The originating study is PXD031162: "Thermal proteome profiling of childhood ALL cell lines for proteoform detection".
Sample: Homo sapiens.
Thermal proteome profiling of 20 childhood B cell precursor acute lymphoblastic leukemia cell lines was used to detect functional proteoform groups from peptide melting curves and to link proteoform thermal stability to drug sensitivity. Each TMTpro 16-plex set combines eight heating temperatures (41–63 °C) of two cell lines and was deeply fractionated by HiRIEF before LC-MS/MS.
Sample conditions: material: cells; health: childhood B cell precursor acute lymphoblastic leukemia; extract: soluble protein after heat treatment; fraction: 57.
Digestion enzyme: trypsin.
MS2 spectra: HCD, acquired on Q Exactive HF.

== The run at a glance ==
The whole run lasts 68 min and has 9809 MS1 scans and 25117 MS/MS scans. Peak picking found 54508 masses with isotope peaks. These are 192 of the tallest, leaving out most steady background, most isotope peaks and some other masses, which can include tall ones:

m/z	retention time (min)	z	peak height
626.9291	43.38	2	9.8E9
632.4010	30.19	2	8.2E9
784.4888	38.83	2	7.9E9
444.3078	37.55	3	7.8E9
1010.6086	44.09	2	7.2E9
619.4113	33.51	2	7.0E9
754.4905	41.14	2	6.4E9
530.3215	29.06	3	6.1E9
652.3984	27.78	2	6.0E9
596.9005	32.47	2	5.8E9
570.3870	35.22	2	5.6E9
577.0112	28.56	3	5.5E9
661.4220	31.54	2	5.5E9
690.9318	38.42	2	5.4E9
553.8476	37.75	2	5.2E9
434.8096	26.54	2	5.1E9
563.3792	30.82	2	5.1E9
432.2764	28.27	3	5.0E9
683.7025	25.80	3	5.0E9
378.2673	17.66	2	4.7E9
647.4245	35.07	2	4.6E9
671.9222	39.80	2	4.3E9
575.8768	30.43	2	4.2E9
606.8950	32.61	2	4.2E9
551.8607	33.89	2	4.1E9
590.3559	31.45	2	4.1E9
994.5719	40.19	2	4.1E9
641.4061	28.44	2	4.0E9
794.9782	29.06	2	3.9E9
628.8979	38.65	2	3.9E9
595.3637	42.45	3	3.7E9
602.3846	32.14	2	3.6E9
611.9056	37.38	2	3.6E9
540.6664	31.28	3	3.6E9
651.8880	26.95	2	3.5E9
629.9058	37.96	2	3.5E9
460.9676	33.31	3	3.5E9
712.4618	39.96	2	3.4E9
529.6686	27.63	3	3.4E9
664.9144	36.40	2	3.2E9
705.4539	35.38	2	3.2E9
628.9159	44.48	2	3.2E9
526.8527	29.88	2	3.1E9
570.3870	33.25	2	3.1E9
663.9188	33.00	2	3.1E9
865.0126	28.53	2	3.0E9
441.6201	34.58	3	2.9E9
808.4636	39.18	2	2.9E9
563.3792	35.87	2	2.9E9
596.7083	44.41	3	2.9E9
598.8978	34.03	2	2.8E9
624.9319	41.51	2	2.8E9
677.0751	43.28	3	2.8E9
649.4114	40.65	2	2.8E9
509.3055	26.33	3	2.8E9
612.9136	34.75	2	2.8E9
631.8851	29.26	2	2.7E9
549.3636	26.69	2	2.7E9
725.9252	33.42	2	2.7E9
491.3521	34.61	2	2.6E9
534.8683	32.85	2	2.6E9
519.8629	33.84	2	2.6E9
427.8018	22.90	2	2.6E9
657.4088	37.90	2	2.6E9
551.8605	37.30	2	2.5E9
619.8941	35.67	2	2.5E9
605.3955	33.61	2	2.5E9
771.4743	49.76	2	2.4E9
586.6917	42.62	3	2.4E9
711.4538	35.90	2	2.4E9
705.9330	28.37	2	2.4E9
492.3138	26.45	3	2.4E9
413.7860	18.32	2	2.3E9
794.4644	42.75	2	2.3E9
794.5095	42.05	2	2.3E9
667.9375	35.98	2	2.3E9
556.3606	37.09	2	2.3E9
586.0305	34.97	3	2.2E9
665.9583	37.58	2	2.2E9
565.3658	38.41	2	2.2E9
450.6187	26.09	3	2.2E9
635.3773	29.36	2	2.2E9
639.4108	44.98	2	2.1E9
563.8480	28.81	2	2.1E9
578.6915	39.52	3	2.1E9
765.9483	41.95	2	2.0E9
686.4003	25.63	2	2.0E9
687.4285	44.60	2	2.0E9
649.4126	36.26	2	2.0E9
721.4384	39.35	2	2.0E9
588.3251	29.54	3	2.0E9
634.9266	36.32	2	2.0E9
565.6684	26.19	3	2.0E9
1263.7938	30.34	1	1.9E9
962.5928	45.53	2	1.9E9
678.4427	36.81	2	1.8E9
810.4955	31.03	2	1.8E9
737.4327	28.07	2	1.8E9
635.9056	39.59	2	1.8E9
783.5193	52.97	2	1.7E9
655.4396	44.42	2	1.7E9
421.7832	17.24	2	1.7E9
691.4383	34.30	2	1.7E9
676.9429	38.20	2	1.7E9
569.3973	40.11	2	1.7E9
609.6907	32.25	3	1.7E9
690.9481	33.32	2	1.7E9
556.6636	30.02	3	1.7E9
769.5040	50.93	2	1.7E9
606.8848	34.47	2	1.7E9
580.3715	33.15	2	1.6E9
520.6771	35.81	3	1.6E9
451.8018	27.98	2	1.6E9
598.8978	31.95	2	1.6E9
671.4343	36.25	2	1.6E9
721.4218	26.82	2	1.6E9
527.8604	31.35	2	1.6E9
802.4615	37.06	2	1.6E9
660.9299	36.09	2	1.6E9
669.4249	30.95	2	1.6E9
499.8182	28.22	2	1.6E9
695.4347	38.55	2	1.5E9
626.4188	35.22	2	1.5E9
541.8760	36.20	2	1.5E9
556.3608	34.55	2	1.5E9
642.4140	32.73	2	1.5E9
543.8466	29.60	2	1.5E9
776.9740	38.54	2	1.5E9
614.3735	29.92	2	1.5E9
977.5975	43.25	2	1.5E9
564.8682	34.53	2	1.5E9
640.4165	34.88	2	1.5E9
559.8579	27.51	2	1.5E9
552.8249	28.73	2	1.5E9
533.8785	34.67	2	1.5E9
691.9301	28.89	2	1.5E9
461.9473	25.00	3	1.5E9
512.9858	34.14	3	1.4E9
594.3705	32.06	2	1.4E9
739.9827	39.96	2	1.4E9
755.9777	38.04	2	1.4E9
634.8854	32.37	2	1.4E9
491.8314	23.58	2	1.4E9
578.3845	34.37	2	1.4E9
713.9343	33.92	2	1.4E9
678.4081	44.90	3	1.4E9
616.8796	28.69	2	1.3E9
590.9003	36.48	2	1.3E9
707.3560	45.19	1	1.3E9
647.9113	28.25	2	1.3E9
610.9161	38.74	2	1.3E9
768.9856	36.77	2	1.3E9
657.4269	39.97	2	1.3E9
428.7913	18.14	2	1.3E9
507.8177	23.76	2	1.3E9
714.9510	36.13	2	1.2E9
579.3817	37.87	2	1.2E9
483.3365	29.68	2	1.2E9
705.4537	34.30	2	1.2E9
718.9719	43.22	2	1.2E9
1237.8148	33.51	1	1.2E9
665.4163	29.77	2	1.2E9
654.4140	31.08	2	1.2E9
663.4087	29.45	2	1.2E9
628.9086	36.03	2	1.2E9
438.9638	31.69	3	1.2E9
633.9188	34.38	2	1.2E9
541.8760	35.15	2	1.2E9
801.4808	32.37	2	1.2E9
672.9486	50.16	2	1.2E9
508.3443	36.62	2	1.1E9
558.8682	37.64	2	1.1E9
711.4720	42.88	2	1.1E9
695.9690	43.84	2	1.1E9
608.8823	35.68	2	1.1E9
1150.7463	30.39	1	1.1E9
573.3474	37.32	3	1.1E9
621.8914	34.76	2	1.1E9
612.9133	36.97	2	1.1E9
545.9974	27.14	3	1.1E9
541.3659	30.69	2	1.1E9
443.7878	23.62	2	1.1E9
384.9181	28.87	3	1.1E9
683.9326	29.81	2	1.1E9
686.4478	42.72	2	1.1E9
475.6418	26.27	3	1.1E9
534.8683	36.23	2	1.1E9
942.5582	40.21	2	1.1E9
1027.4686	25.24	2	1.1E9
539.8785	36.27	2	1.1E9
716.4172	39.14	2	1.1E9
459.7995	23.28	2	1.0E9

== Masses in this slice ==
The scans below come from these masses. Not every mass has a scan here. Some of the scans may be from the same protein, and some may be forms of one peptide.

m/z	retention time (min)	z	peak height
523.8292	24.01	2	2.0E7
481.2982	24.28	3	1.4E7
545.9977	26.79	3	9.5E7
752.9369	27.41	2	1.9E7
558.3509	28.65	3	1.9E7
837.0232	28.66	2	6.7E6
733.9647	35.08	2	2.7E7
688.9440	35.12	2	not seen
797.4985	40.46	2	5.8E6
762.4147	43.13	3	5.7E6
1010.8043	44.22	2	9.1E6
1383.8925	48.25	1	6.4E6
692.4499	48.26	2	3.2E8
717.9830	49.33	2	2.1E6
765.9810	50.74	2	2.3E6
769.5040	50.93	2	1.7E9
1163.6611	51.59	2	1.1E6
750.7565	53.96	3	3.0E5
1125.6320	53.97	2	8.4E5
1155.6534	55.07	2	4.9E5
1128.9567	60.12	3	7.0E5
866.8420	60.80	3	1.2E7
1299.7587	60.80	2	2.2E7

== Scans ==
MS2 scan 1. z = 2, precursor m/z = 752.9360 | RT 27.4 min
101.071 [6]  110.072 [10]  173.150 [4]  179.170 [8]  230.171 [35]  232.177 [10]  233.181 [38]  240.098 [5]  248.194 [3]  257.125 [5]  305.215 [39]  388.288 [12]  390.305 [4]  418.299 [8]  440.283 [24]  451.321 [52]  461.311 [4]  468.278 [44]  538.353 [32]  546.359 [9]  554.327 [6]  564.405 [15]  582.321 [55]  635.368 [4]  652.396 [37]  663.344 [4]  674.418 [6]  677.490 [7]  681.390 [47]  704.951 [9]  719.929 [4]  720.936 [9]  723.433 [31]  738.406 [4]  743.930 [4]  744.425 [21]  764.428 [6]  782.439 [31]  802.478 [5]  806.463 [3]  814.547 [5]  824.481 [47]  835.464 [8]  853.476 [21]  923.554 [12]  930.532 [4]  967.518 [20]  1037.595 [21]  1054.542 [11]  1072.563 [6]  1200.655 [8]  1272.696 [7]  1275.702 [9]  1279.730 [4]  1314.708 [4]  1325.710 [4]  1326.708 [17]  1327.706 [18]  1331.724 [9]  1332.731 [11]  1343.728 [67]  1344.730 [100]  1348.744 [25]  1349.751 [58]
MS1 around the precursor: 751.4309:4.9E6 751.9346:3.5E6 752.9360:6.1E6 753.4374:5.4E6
Assigned peaks:
451.321: y1 +K(tmtpro)
538.353: y2 +S
652.396: y3 +N
723.433: y4 +A
824.481: y5 +T
923.554: y6 +V
1037.595: y7 +N
468.278: b1 +(tmtpro)-Y
582.321: b2 +N
681.390: b3 +V
782.439: b4 +T
853.476: b5 +A
967.518: b6 +N
1054.542: b7 +S
635.368: y3-NH3
806.463: y5-H2O
764.428: b4-H2O
835.464: b5-H2O
440.283: a1
554.327: a2
743.930: parent-H2O²⁺
744.425: parent-NH3²⁺
305.215: intact tag
Top candidate: (tmtpro)-YNVTANSK(tmtpro)
Match confidence: 0.99
Other possibilities: none found

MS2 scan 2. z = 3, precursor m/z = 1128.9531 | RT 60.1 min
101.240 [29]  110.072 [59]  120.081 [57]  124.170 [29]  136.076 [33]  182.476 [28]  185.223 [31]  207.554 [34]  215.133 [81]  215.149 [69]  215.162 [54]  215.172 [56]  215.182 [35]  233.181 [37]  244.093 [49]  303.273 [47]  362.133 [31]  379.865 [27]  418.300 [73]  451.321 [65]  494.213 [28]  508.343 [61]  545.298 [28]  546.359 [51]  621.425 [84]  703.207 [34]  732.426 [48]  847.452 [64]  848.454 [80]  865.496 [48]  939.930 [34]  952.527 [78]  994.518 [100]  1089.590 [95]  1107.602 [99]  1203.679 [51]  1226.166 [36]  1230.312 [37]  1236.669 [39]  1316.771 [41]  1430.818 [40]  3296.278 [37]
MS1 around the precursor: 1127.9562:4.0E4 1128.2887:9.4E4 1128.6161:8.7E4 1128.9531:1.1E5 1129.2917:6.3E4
Assigned peaks:
451.321: y1 +K(tmtpro)
508.343: y2 +G
621.425: y3 +L
865.496: y5 +ED
952.527: y6 +S
1089.590: y7 +H
545.298: y7²⁺
418.300: b1 +(tmtpro)-L
546.359: b2 +Q
732.426: b4 +AD
847.452: b5 +D
994.518: b6 +F
1107.602: b7 +L
244.093: int(QD)
110.072: imm(H)
120.081: imm(F)
136.076: imm(Y)
848.454: b5+i
Top candidate: (tmtpro)-LQADDFLQDYTLLINILHSEDLGK(tmtpro) isolated at M+2
Match confidence: 0.75
Other possibilities: (tmtpro)-LQADDFLQDYTLLIN(deam)ILHSEDLGK(tmtpro) isolated at M+1 - 0.15
Either deamidation, or the instrument picked a heavier isotope.

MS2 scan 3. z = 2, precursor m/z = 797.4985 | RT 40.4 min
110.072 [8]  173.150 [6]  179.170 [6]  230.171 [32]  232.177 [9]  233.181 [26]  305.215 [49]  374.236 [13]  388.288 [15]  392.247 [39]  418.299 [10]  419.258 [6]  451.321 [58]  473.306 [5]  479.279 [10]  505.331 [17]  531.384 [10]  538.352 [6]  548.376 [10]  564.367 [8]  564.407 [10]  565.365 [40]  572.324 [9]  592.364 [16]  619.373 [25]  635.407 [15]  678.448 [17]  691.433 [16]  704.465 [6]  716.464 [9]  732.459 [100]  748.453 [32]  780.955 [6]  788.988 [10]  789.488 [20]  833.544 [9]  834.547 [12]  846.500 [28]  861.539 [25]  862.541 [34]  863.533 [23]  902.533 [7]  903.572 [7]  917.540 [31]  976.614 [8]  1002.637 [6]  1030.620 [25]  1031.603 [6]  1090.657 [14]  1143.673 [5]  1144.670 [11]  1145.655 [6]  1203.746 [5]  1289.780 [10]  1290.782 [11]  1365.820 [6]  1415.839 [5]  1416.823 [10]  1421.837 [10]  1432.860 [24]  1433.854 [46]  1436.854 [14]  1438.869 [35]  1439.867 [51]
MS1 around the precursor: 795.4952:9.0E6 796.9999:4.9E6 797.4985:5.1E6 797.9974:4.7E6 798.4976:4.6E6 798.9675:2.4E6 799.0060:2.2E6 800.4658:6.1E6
Assigned peaks:
451.321: y1 +K(tmtpro)
538.352: y2 +S
635.407: y3 +P
732.459: y4 +P
392.247: b1 +(tmtpro)-S
479.279: b2 +S
592.364: b3 +L
691.433: b4 +V
748.453: b5 +G
861.539: b6 +L
564.367: a3
833.544: a6
305.215: intact tag
834.547: a6+i
862.541: b6+i
Top candidate: (tmtpro)-SSLVGLPPSK(tmtpro) isolated at M+1
Match confidence: 0.99
Other possibilities: none found

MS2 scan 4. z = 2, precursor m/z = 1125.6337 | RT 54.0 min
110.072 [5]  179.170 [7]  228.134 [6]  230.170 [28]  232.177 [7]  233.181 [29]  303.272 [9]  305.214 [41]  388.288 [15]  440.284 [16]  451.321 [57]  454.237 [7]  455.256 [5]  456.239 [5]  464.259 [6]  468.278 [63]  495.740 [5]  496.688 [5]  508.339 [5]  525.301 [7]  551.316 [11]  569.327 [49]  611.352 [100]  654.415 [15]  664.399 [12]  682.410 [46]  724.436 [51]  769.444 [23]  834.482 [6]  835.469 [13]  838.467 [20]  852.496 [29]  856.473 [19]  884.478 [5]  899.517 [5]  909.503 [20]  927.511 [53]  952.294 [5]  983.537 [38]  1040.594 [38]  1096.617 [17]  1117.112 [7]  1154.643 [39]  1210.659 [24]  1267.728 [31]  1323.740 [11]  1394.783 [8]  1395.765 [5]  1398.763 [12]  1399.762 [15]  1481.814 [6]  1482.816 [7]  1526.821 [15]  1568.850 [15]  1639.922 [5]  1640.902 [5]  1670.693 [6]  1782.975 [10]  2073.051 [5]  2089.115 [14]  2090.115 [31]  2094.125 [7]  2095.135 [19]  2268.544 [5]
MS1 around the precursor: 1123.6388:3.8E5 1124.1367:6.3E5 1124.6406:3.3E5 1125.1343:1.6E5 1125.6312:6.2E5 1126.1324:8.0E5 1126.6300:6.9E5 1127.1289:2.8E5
Assigned peaks:
451.321: y1 +K(tmtpro)
611.352: y2 +C(cam)
724.436: y3 +I
852.496: y4 +Q
983.537: y5 +M
1096.617: y6 +L
1210.659: y7 +N
1323.740: y8 +L
1394.783: y9 +A
1481.814: y10 +S
1568.850: y11 +S
1782.975: y13 +TI
468.278: b1 +(tmtpro)-Y
569.327: b2 +T
682.410: b3 +I
769.444: b4 +S
856.473: b5 +S
927.511: b6 +A
1040.594: b7 +L
1154.643: b8 +N
1267.728: b9 +L
1398.763: b10 +M
1526.821: b11 +Q
1639.922: b12 +I
834.482: y4-H2O
835.469: y4-NH3
551.316: b2-H2O
664.399: b3-H2O
838.467: b5-H2O
909.503: b6-H2O
440.284: a1
654.415: a3
899.517: a6
1117.112: parent-NH3²⁺
228.134: int(LN)
305.214: intact tag
1399.762: b10+i
1482.816: y10+i
Top candidate: (tmtpro)-YTISSALNLMQIC(cam)K(tmtpro)
Match confidence: 0.99
Other possibilities: none found

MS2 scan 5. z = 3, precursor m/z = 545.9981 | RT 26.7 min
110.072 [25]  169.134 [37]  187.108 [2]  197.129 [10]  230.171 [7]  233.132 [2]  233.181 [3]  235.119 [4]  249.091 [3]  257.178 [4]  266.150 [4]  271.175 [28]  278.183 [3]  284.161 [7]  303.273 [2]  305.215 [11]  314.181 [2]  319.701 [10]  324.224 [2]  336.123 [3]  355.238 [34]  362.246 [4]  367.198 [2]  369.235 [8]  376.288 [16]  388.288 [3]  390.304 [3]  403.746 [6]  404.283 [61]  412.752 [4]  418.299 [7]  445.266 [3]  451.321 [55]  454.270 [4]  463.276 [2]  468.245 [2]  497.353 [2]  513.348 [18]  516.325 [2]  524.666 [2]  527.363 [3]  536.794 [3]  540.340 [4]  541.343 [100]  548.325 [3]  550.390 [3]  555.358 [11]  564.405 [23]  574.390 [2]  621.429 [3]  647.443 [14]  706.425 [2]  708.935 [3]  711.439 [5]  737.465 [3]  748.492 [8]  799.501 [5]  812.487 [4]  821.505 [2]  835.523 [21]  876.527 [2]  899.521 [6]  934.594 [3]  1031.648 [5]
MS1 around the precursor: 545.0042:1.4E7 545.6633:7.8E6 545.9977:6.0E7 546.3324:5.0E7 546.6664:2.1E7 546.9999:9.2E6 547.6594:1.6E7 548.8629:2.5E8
Assigned peaks:
451.321: y1 +K(tmtpro)
564.405: y2 +I
711.439: y3 +M(ox)
812.487: y4 +T
899.521: y5 +S
548.325: y7²⁺ +PV
404.283: b1 +(tmtpro)-V
541.343: b2 +H
271.175: b2²⁺
319.701: b3²⁺ +P
737.465: b4 +V
369.235: b4²⁺
412.752: b5²⁺ +S
463.276: b6²⁺ +T
536.794: b7²⁺ +M(ox)
647.443: y3-CH4SO
748.492: y4-CH4SO
835.523: y5-CH4SO
934.594: y6-CH4SO
1031.648: y7-CH4SO
516.325: y7-CH4SO²⁺
403.746: b5-H2O²⁺
454.270: b6-H2O²⁺
376.288: a1
513.348: a2
524.666: parent-CH4SO³⁺
169.134: int(PV-CO)
187.108: int(VS)
197.129: int(PV)
235.119: int(HP)
249.091: int(TM(ox))
266.150: int(PVS-H2O)
284.161: int(PVS)
336.123: int(STM(ox))
110.072: imm(H)
305.215: intact tag
Top candidate: (tmtpro)-VHPVSTM(ox)IK(tmtpro)
Match confidence: 0.99
Other possibilities: none found

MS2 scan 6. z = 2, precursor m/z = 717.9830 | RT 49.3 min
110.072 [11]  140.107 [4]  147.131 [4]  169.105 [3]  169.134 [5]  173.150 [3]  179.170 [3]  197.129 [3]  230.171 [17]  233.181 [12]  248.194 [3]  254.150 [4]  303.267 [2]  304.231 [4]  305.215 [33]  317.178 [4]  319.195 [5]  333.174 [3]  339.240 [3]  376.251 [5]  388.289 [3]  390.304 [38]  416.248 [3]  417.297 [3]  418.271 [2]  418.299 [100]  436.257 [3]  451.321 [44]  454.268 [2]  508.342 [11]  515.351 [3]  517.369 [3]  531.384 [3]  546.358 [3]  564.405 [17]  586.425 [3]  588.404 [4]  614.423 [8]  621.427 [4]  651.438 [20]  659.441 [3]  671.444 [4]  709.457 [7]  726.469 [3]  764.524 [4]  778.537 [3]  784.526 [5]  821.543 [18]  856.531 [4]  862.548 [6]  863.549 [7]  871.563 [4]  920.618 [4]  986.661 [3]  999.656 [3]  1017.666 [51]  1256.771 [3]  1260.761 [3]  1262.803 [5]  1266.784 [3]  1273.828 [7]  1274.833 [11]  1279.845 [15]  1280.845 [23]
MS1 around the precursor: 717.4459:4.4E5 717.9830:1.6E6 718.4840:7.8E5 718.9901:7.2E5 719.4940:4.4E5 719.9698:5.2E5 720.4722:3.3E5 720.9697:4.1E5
Assigned peaks:
451.321: y1 +K(tmtpro)
564.405: y2 +L
651.438: y3 +S
764.524: y4 +L
821.543: y5 +G
920.618: y6 +V
1017.666: y7 +P
418.299: b1 +(tmtpro)-L
515.351: b2 +P
614.423: b3 +V
671.444: b4 +G
784.526: b5 +L
871.563: b6 +S
999.656: y7-H2O
390.304: a1
586.425: a3
169.134: int(PV-CO)
197.129: int(PV)
254.150: int(PVG)
454.268: int(PVGLS)
305.215: intact tag
Top candidate: (tmtpro)-LPVGLSLK(tmtpro)
Match confidence: 0.99
Other possibilities: none found

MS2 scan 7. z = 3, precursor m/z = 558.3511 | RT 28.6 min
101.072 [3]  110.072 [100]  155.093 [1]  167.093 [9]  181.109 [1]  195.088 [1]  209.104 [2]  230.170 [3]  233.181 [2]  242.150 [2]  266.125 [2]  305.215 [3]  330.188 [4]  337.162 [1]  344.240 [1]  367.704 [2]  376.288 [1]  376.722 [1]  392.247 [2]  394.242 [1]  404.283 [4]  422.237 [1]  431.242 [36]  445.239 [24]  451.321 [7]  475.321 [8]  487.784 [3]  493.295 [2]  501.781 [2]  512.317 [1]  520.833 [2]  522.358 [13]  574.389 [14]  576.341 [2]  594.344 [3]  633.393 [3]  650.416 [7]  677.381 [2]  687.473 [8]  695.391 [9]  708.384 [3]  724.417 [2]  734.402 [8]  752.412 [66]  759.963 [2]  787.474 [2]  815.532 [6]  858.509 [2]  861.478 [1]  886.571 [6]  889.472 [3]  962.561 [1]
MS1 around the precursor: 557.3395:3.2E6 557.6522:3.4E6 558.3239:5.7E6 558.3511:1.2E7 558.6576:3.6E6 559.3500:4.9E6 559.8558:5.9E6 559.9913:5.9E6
Assigned peaks:
451.321: y1 +K(tmtpro)
522.358: y2 +A
650.416: y3 +Q
787.474: y4 +H
394.242: y4²⁺
858.509: y5 +A
404.283: b1 +(tmtpro)-V
475.321: b2 +A
574.389: b3 +V
687.473: b4 +L
815.532: b5 +Q
886.571: b6 +A
512.317: b7²⁺ +H
633.393: y3-NH3
376.288: a1
181.109: int(AH-CO)
209.104: int(AH)
242.150: int(LQ)
266.125: int(HQ)
337.162: int(QAH)
101.072: imm(Q)
110.072: imm(H)
305.215: intact tag
Top candidate: (tmtpro)-VAVLQAHQAK(tmtpro)
Match confidence: 0.99
Other possibilities: none found

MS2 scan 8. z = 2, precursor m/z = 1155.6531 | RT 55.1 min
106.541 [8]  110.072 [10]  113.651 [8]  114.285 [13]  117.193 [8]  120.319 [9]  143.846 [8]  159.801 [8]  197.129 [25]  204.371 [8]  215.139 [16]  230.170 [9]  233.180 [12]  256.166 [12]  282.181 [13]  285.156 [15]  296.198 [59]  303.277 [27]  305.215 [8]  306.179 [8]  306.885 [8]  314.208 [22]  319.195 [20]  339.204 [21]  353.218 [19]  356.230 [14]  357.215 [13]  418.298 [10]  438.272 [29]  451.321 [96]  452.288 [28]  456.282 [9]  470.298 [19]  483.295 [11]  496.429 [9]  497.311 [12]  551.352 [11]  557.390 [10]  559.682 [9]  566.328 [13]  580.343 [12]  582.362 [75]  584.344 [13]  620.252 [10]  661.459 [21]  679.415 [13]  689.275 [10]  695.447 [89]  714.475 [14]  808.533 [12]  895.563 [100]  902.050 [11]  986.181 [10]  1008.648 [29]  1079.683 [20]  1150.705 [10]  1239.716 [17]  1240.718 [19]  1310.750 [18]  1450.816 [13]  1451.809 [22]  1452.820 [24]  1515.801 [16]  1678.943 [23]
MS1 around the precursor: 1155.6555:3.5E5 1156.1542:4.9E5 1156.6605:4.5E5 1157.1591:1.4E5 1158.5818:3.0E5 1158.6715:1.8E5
Assigned peaks:
451.321: y1 +K(tmtpro)
582.362: y2 +M
695.447: y3 +L
808.533: y4 +I
895.563: y5 +S
1008.648: y6 +I
1079.683: y7 +A
1239.716: y8 +C(cam)
1310.750: y9 +A
215.139: b2 +IT
314.208: b3 +V
470.298: b5 +VG
1450.816: y11-CH4SO
197.129: b2-H2O
296.198: b3-H2O
452.288: b5-H2O
551.352: b6-H2O
679.415: b8-H2O
256.166: int(VVG)
285.156: int(GVGA)
357.215: int(TVVG)
305.215: intact tag
1240.718: y8+i
1451.809: y11-CH4SO+i
1452.820: y11-CH4SO+2i
Top candidate: ITVVGVGAVGM(ox)AC(cam)AISILMK(tmtpro)
Match confidence: 0.99
Other possibilities: none found

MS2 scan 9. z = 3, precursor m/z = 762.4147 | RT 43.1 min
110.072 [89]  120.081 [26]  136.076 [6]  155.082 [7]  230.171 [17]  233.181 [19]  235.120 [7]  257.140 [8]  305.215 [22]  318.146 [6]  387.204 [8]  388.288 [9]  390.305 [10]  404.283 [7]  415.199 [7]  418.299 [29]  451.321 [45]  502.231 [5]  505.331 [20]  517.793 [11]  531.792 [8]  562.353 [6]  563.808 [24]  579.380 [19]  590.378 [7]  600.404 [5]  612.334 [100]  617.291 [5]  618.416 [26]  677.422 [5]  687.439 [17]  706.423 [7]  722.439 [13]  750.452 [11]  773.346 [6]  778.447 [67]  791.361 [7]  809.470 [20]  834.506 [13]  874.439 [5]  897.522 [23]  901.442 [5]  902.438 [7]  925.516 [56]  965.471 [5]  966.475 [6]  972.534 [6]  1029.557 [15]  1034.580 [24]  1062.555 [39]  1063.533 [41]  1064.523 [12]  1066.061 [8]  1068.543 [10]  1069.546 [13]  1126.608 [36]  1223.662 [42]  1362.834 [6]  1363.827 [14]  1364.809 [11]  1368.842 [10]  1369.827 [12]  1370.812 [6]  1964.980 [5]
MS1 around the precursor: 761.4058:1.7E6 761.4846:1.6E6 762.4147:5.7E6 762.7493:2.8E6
Assigned peaks:
451.321: y1 +K(tmtpro)
579.380: y2 +Q
722.439: y3 +E(me)
809.470: y4 +S
972.534: y5 +Y
1029.557: y6 +G
1126.608: y7 +P
563.808: y7²⁺
1223.662: y8 +P
612.334: y8²⁺
418.299: b1 +(tmtpro)-L
505.331: b2 +S
618.416: b3 +L
778.447: b4 +C(cam)
925.516: b5 +F
531.792: b6²⁺ +H
562.353: y2-NH3
600.404: b3-H2O
390.305: a1
750.452: a4
897.522: a5
155.082: int(PG)
235.120: int(HP)
318.146: int(PGY)
415.199: int(PPGY)
502.231: int(PPGYS)
110.072: imm(H)
120.081: imm(F)
136.076: imm(Y)
305.215: intact tag
Top candidate: (tmtpro)-LSLC(cam)FHPPGYSE(me)QK(tmtpro)
Match confidence: 0.90
Other possibilities: none found

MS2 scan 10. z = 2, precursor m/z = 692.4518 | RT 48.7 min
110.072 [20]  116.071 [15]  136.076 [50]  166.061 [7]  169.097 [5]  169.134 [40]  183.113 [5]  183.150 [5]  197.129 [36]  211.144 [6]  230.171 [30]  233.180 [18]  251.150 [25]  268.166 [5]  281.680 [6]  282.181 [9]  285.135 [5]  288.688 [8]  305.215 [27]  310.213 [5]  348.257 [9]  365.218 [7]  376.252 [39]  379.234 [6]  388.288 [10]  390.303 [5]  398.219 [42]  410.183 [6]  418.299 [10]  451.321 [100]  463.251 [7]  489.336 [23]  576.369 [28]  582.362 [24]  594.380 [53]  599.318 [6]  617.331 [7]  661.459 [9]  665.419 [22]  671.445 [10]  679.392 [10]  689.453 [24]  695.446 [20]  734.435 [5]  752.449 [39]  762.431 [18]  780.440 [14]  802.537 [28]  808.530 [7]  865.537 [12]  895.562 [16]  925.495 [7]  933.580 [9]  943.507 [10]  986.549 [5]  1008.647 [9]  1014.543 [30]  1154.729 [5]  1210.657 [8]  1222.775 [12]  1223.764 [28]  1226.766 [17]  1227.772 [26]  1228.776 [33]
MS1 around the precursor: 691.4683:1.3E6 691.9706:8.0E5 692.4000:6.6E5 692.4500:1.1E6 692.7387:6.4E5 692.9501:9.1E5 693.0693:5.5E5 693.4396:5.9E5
Against scan 8, this peptide measures about 926.40 Da lighter. Recurring here: scan 8's y1, y2, y3, y4, y5 and y6.
Assigned peaks:
451.321: y1 +K(tmtpro)
582.362: y2 +M
695.446: y3 +L
808.530: y4 +I
895.562: y5 +S
1008.647: y6 +I
376.252: b1 +(tmtpro)-A
489.336: b2 +I
576.369: b3 +S
689.453: b4 +I
802.537: b5 +L
933.580: b6 +M
671.445: b4-H2O
348.257: a1
661.459: a4
305.215: intact tag
Top candidate: (tmtpro)-AISILMK(tmtpro)
Match confidence: 0.98
Other possibilities: none found

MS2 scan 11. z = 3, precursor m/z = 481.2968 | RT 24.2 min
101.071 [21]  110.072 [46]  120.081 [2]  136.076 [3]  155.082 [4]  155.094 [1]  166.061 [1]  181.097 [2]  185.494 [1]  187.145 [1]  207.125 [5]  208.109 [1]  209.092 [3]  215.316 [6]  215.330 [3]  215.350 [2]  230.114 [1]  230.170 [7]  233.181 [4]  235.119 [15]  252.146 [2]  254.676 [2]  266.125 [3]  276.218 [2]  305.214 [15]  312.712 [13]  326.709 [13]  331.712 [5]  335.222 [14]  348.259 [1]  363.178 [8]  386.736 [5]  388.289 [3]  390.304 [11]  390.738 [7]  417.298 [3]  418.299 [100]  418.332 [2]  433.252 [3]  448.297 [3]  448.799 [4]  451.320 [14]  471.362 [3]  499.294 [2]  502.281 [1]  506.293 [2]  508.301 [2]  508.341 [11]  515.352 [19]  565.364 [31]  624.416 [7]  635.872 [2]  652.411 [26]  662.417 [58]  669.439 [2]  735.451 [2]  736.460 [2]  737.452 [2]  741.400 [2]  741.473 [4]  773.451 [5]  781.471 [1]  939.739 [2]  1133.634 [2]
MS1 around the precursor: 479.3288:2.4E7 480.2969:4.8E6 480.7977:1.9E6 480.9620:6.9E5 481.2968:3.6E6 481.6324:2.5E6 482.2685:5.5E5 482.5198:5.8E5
Assigned peaks:
451.320: y1 +K(tmtpro)
508.341: y2 +G
254.676: y2²⁺
565.364: y3 +G
662.417: y4 +P
331.712: y4²⁺
418.299: b1 +(tmtpro)-L
515.352: b2 +P
652.411: b3 +H
326.709: b3²⁺
390.738: b4²⁺ +Q
773.451: y5-NH3
390.304: a1
624.416: a3
155.082: int(PG)
207.125: int(PH-CO)
235.119: int(PH)
266.125: int(HQ)
363.178: int(PHQ)
101.071: imm(Q)
110.072: imm(H)
305.214: intact tag
Top candidate: (tmtpro)-LPHQPGGK(tmtpro)
Match confidence: 0.99
Other possibilities: none found

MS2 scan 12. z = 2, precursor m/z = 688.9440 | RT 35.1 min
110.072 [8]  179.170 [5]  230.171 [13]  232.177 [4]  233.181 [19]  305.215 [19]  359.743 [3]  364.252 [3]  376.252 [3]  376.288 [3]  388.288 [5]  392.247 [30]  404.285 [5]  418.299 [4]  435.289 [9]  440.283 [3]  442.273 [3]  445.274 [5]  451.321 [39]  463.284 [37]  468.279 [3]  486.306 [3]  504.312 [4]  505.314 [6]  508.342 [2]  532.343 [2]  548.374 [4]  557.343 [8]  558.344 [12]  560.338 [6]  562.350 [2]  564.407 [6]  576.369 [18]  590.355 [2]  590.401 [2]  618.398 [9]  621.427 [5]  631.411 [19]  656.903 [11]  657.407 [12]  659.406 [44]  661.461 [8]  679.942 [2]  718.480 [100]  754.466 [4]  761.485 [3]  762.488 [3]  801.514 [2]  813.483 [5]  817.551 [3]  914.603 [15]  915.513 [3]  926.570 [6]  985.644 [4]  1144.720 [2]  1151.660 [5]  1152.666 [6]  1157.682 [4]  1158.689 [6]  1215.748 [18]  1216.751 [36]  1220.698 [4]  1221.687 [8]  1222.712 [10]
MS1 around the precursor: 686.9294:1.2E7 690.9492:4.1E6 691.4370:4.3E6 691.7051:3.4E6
Assigned peaks:
451.321: y1 +K(tmtpro)
564.407: y2 +I
621.427: y3 +G
718.480: y4 +P
359.743: y4²⁺
817.551: y5 +V
914.603: y6 +P
985.644: y7 +A
392.247: b1 +(tmtpro)-S
463.284: b2 +A
560.338: b3 +P
659.406: b4 +V
813.483: b6 +PG
926.570: b7 +I
445.274: b2-H2O
364.252: a1
435.289: a2
532.343: a3
631.411: a4
679.942: parent-H2O²⁺
305.215: intact tag
Top candidate: (tmtpro)-SAPVPGIK(tmtpro)
Match confidence: 0.99
Other possibilities: none found

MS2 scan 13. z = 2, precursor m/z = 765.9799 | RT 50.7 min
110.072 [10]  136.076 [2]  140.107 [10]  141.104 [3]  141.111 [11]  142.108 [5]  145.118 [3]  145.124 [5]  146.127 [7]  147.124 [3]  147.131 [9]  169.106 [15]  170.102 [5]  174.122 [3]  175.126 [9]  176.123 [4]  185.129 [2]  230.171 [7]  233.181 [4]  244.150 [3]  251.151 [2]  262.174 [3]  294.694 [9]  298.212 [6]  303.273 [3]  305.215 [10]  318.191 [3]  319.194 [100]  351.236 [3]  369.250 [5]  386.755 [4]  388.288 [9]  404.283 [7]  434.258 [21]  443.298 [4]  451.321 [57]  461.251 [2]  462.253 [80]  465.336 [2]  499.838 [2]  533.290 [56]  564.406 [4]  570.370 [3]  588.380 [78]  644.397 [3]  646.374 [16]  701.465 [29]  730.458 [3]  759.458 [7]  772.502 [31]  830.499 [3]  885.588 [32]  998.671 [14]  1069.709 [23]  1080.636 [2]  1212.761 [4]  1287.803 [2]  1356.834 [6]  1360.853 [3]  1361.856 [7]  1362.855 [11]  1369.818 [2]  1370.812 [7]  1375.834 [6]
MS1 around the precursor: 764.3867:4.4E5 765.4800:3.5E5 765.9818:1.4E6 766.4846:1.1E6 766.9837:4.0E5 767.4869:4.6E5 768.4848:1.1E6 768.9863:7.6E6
Assigned peaks: no ion series assigned
Top candidate: none found

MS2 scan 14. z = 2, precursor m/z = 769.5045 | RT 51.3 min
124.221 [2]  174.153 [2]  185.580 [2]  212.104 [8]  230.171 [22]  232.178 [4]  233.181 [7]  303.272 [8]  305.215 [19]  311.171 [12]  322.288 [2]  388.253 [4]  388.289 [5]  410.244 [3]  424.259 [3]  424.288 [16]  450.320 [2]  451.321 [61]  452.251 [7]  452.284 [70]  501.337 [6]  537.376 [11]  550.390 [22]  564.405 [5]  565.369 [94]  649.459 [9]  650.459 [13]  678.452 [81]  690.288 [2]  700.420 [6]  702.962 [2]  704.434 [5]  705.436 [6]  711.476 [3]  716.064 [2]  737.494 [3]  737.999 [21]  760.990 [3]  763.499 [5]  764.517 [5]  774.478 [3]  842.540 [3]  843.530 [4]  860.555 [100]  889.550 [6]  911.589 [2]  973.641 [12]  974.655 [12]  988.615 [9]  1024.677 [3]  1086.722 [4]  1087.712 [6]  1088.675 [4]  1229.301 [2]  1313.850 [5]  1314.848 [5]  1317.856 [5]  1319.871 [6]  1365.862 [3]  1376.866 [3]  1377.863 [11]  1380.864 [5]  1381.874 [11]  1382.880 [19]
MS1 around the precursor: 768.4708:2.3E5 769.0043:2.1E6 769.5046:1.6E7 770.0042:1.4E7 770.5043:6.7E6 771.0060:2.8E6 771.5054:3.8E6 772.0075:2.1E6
Assigned peaks:
451.321: y1 +K(tmtpro)
550.390: y2 +V
649.459: y3 +V
763.499: y4 +N
860.555: y5 +P
973.641: y6 +I
1086.722: y7 +I
452.284: b1 +(tmtpro)-F
565.369: b2 +I
678.452: b3 +I
889.550: b5 +PN
988.615: b6 +V
843.530: y5-NH3
424.288: a1
537.376: a2
650.459: a3
760.990: parent-NH3²⁺
212.104: int(PN)
311.171: int(PNV)
410.244: int(PNVV)
424.259: int(IPNV)
305.215: intact tag
Top candidate: (tmtpro)-FIIPNVVK(tmtpro)
Match confidence: 0.99
Other possibilities: none found

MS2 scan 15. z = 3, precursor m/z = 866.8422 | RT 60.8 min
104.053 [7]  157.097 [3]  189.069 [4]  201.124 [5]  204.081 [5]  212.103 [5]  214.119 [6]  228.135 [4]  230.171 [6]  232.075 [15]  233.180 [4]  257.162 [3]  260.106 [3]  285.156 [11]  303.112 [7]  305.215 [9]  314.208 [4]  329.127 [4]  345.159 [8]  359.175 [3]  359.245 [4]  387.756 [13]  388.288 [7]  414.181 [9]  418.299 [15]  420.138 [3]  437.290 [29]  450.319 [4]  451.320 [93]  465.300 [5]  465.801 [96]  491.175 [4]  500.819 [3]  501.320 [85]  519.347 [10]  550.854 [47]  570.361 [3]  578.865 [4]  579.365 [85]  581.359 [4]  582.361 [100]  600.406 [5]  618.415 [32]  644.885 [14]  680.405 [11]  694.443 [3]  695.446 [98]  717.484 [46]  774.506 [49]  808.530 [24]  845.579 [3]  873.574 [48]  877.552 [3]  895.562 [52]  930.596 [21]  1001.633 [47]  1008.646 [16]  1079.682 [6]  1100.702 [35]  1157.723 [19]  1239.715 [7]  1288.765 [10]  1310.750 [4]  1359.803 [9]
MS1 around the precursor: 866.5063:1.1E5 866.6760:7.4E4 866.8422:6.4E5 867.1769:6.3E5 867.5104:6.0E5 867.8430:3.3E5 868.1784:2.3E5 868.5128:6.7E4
Relative to scan 8, this peptide measures about 288.21 Da heavier. Shared peaks include that scan's y2, y3, y4, y5, y6, y7, y8 and y9.
Assigned peaks:
451.320: y1 +K(tmtpro)
582.361: y2 +M
695.446: y3 +L
808.530: y4 +I
895.562: y5 +S
1008.646: y6 +I
1079.682: y7 +A
1239.715: y8 +C(cam)
1310.750: y9 +A
418.299: b1 +(tmtpro)-I
519.347: b2 +T
618.415: b3 +V
717.484: b4 +V
774.506: b5 +G
873.574: b6 +V
930.596: b7 +G
1001.633: b8 +A
1100.702: b9 +V
1157.723: b10 +G
1288.765: b11 +M
1359.803: b12 +A
877.552: y5-H2O
600.406: b3-H2O
845.579: a6
157.097: int(VG)
189.069: int(GM)
201.124: int(TV)
204.081: int(AC(cam)-CO)
214.119: int(GVG)
228.135: int(VGA)
232.075: int(AC(cam))
260.106: int(GMA)
285.156: int(GVGA)
303.112: int(AC(cam)A)
314.208: int(ISI)
345.159: int(C(cam)AI)
359.175: int(AVGM)
420.138: int(GMAC(cam))
104.053: imm(M)
305.215: intact tag
Top candidate: (tmtpro)-ITVVGVGAVGMAC(cam)AISILMK(tmtpro)
Match confidence: 0.99
Other possibilities: none found

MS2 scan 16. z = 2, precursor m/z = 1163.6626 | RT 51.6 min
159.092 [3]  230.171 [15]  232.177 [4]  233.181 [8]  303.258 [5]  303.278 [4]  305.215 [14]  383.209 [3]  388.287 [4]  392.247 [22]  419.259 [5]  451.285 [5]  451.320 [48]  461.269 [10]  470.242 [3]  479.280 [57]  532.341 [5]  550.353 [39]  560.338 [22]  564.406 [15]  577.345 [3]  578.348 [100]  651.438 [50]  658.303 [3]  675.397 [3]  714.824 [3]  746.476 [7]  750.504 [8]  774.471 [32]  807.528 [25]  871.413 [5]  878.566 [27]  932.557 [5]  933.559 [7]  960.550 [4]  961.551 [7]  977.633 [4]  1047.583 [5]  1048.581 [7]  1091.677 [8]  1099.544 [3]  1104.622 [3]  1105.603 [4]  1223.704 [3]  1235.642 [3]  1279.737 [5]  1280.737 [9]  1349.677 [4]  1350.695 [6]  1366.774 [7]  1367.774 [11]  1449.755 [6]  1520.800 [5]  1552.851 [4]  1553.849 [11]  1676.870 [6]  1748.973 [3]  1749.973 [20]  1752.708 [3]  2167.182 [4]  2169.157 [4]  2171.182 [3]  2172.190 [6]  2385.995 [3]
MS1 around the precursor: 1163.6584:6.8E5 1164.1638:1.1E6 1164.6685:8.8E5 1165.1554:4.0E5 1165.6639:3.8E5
Assigned peaks:
451.320: y1 +K(tmtpro)
564.406: y2 +L
651.438: y3 +S
750.504: y4 +V
807.528: y5 +G
878.566: y6 +A
977.633: y7 +V
1091.677: y8 +N
1279.737: y10 +GM
1366.774: y11 +S
1552.851: y12 +W
1748.973: y14 +PV
392.247: b1 +(tmtpro)-S
479.280: b2 +S
578.348: b3 +V
675.397: b4 +P
774.471: b5 +V
960.550: b6 +W
1047.583: b7 +S
1235.642: b9 +GM
1349.677: b10 +N
461.269: b2-H2O
560.338: b3-H2O
451.285: a2
550.353: a3
746.476: a5
932.557: a6
383.209: int(PVW)
470.242: int(PVWS)
658.303: int(PVWSGM)
159.092: imm(W)
305.215: intact tag
1367.774: y11+i
Top candidate: (tmtpro)-SSVPVWSGMNVAGVSLK(tmtpro)
Match confidence: 0.99
Other possibilities: none found

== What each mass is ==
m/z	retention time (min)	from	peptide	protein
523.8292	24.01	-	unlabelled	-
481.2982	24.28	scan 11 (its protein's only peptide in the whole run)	(tmtpro)-LPHQPGGK(tmtpro)	FMC1 (rests on one peptide)
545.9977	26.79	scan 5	(tmtpro)-VHPVSTM(ox)IK(tmtpro)	LDHA
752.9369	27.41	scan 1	(tmtpro)-YNVTANSK(tmtpro)	LDHA
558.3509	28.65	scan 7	(tmtpro)-VAVLQAHQAK(tmtpro)	PABPC1 (or a close relative)
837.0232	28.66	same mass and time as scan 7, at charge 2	(tmtpro)-VAVLQAHQAK(tmtpro)	PABPC1 (or a close relative)
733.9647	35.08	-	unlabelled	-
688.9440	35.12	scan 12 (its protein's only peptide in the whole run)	(tmtpro)-SAPVPGIK(tmtpro)	PPP1R10 (rests on one peptide)
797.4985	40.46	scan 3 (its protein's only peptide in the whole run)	(tmtpro)-SSLVGLPPSK(tmtpro) isolated at M+1	KMT2D (rests on one peptide)
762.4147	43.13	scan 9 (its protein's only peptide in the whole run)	(tmtpro)-LSLC(cam)FHPPGYSE(me)QK(tmtpro)	GNL1 (rests on one peptide)
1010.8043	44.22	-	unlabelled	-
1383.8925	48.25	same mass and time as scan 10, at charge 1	(tmtpro)-AISILMK(tmtpro)	LDHA (or a close relative)
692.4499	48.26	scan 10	(tmtpro)-AISILMK(tmtpro)	LDHA (or a close relative)
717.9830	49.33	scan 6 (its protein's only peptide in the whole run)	(tmtpro)-LPVGLSLK(tmtpro)	JAK3 (rests on one peptide)
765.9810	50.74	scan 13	unlabelled	-
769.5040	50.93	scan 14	(tmtpro)-FIIPNVVK(tmtpro)	LDHA
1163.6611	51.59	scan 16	(tmtpro)-SSVPVWSGMNVAGVSLK(tmtpro)	LDHA
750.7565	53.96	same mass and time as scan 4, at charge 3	(tmtpro)-YTISSALNLMQIC(cam)K(tmtpro)	RPP30
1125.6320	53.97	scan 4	(tmtpro)-YTISSALNLMQIC(cam)K(tmtpro)	RPP30
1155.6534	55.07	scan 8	ITVVGVGAVGM(ox)AC(cam)AISILMK(tmtpro)	LDHA
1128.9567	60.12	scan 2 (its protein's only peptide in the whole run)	(tmtpro)-LQADDFLQDYTLLINILHSEDLGK(tmtpro) isolated at M+2 (uncertain)	UBA2 (rests on one peptide)
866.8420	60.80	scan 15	(tmtpro)-ITVVGVGAVGMAC(cam)AISILMK(tmtpro)	LDHA
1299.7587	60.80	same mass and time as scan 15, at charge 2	(tmtpro)-ITVVGVGAVGMAC(cam)AISILMK(tmtpro)	LDHA

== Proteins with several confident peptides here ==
- Scans 1, 5, 8, 10, 14, 15 and 16: 6 peptides of L-lactate dehydrogenase A chain (LDHA, P00338). These scans cover residues 23-42, 83-90, 119-126, 196-212 and 270-278 of its 332 residues. 1 of the peptides could also come from a close relative.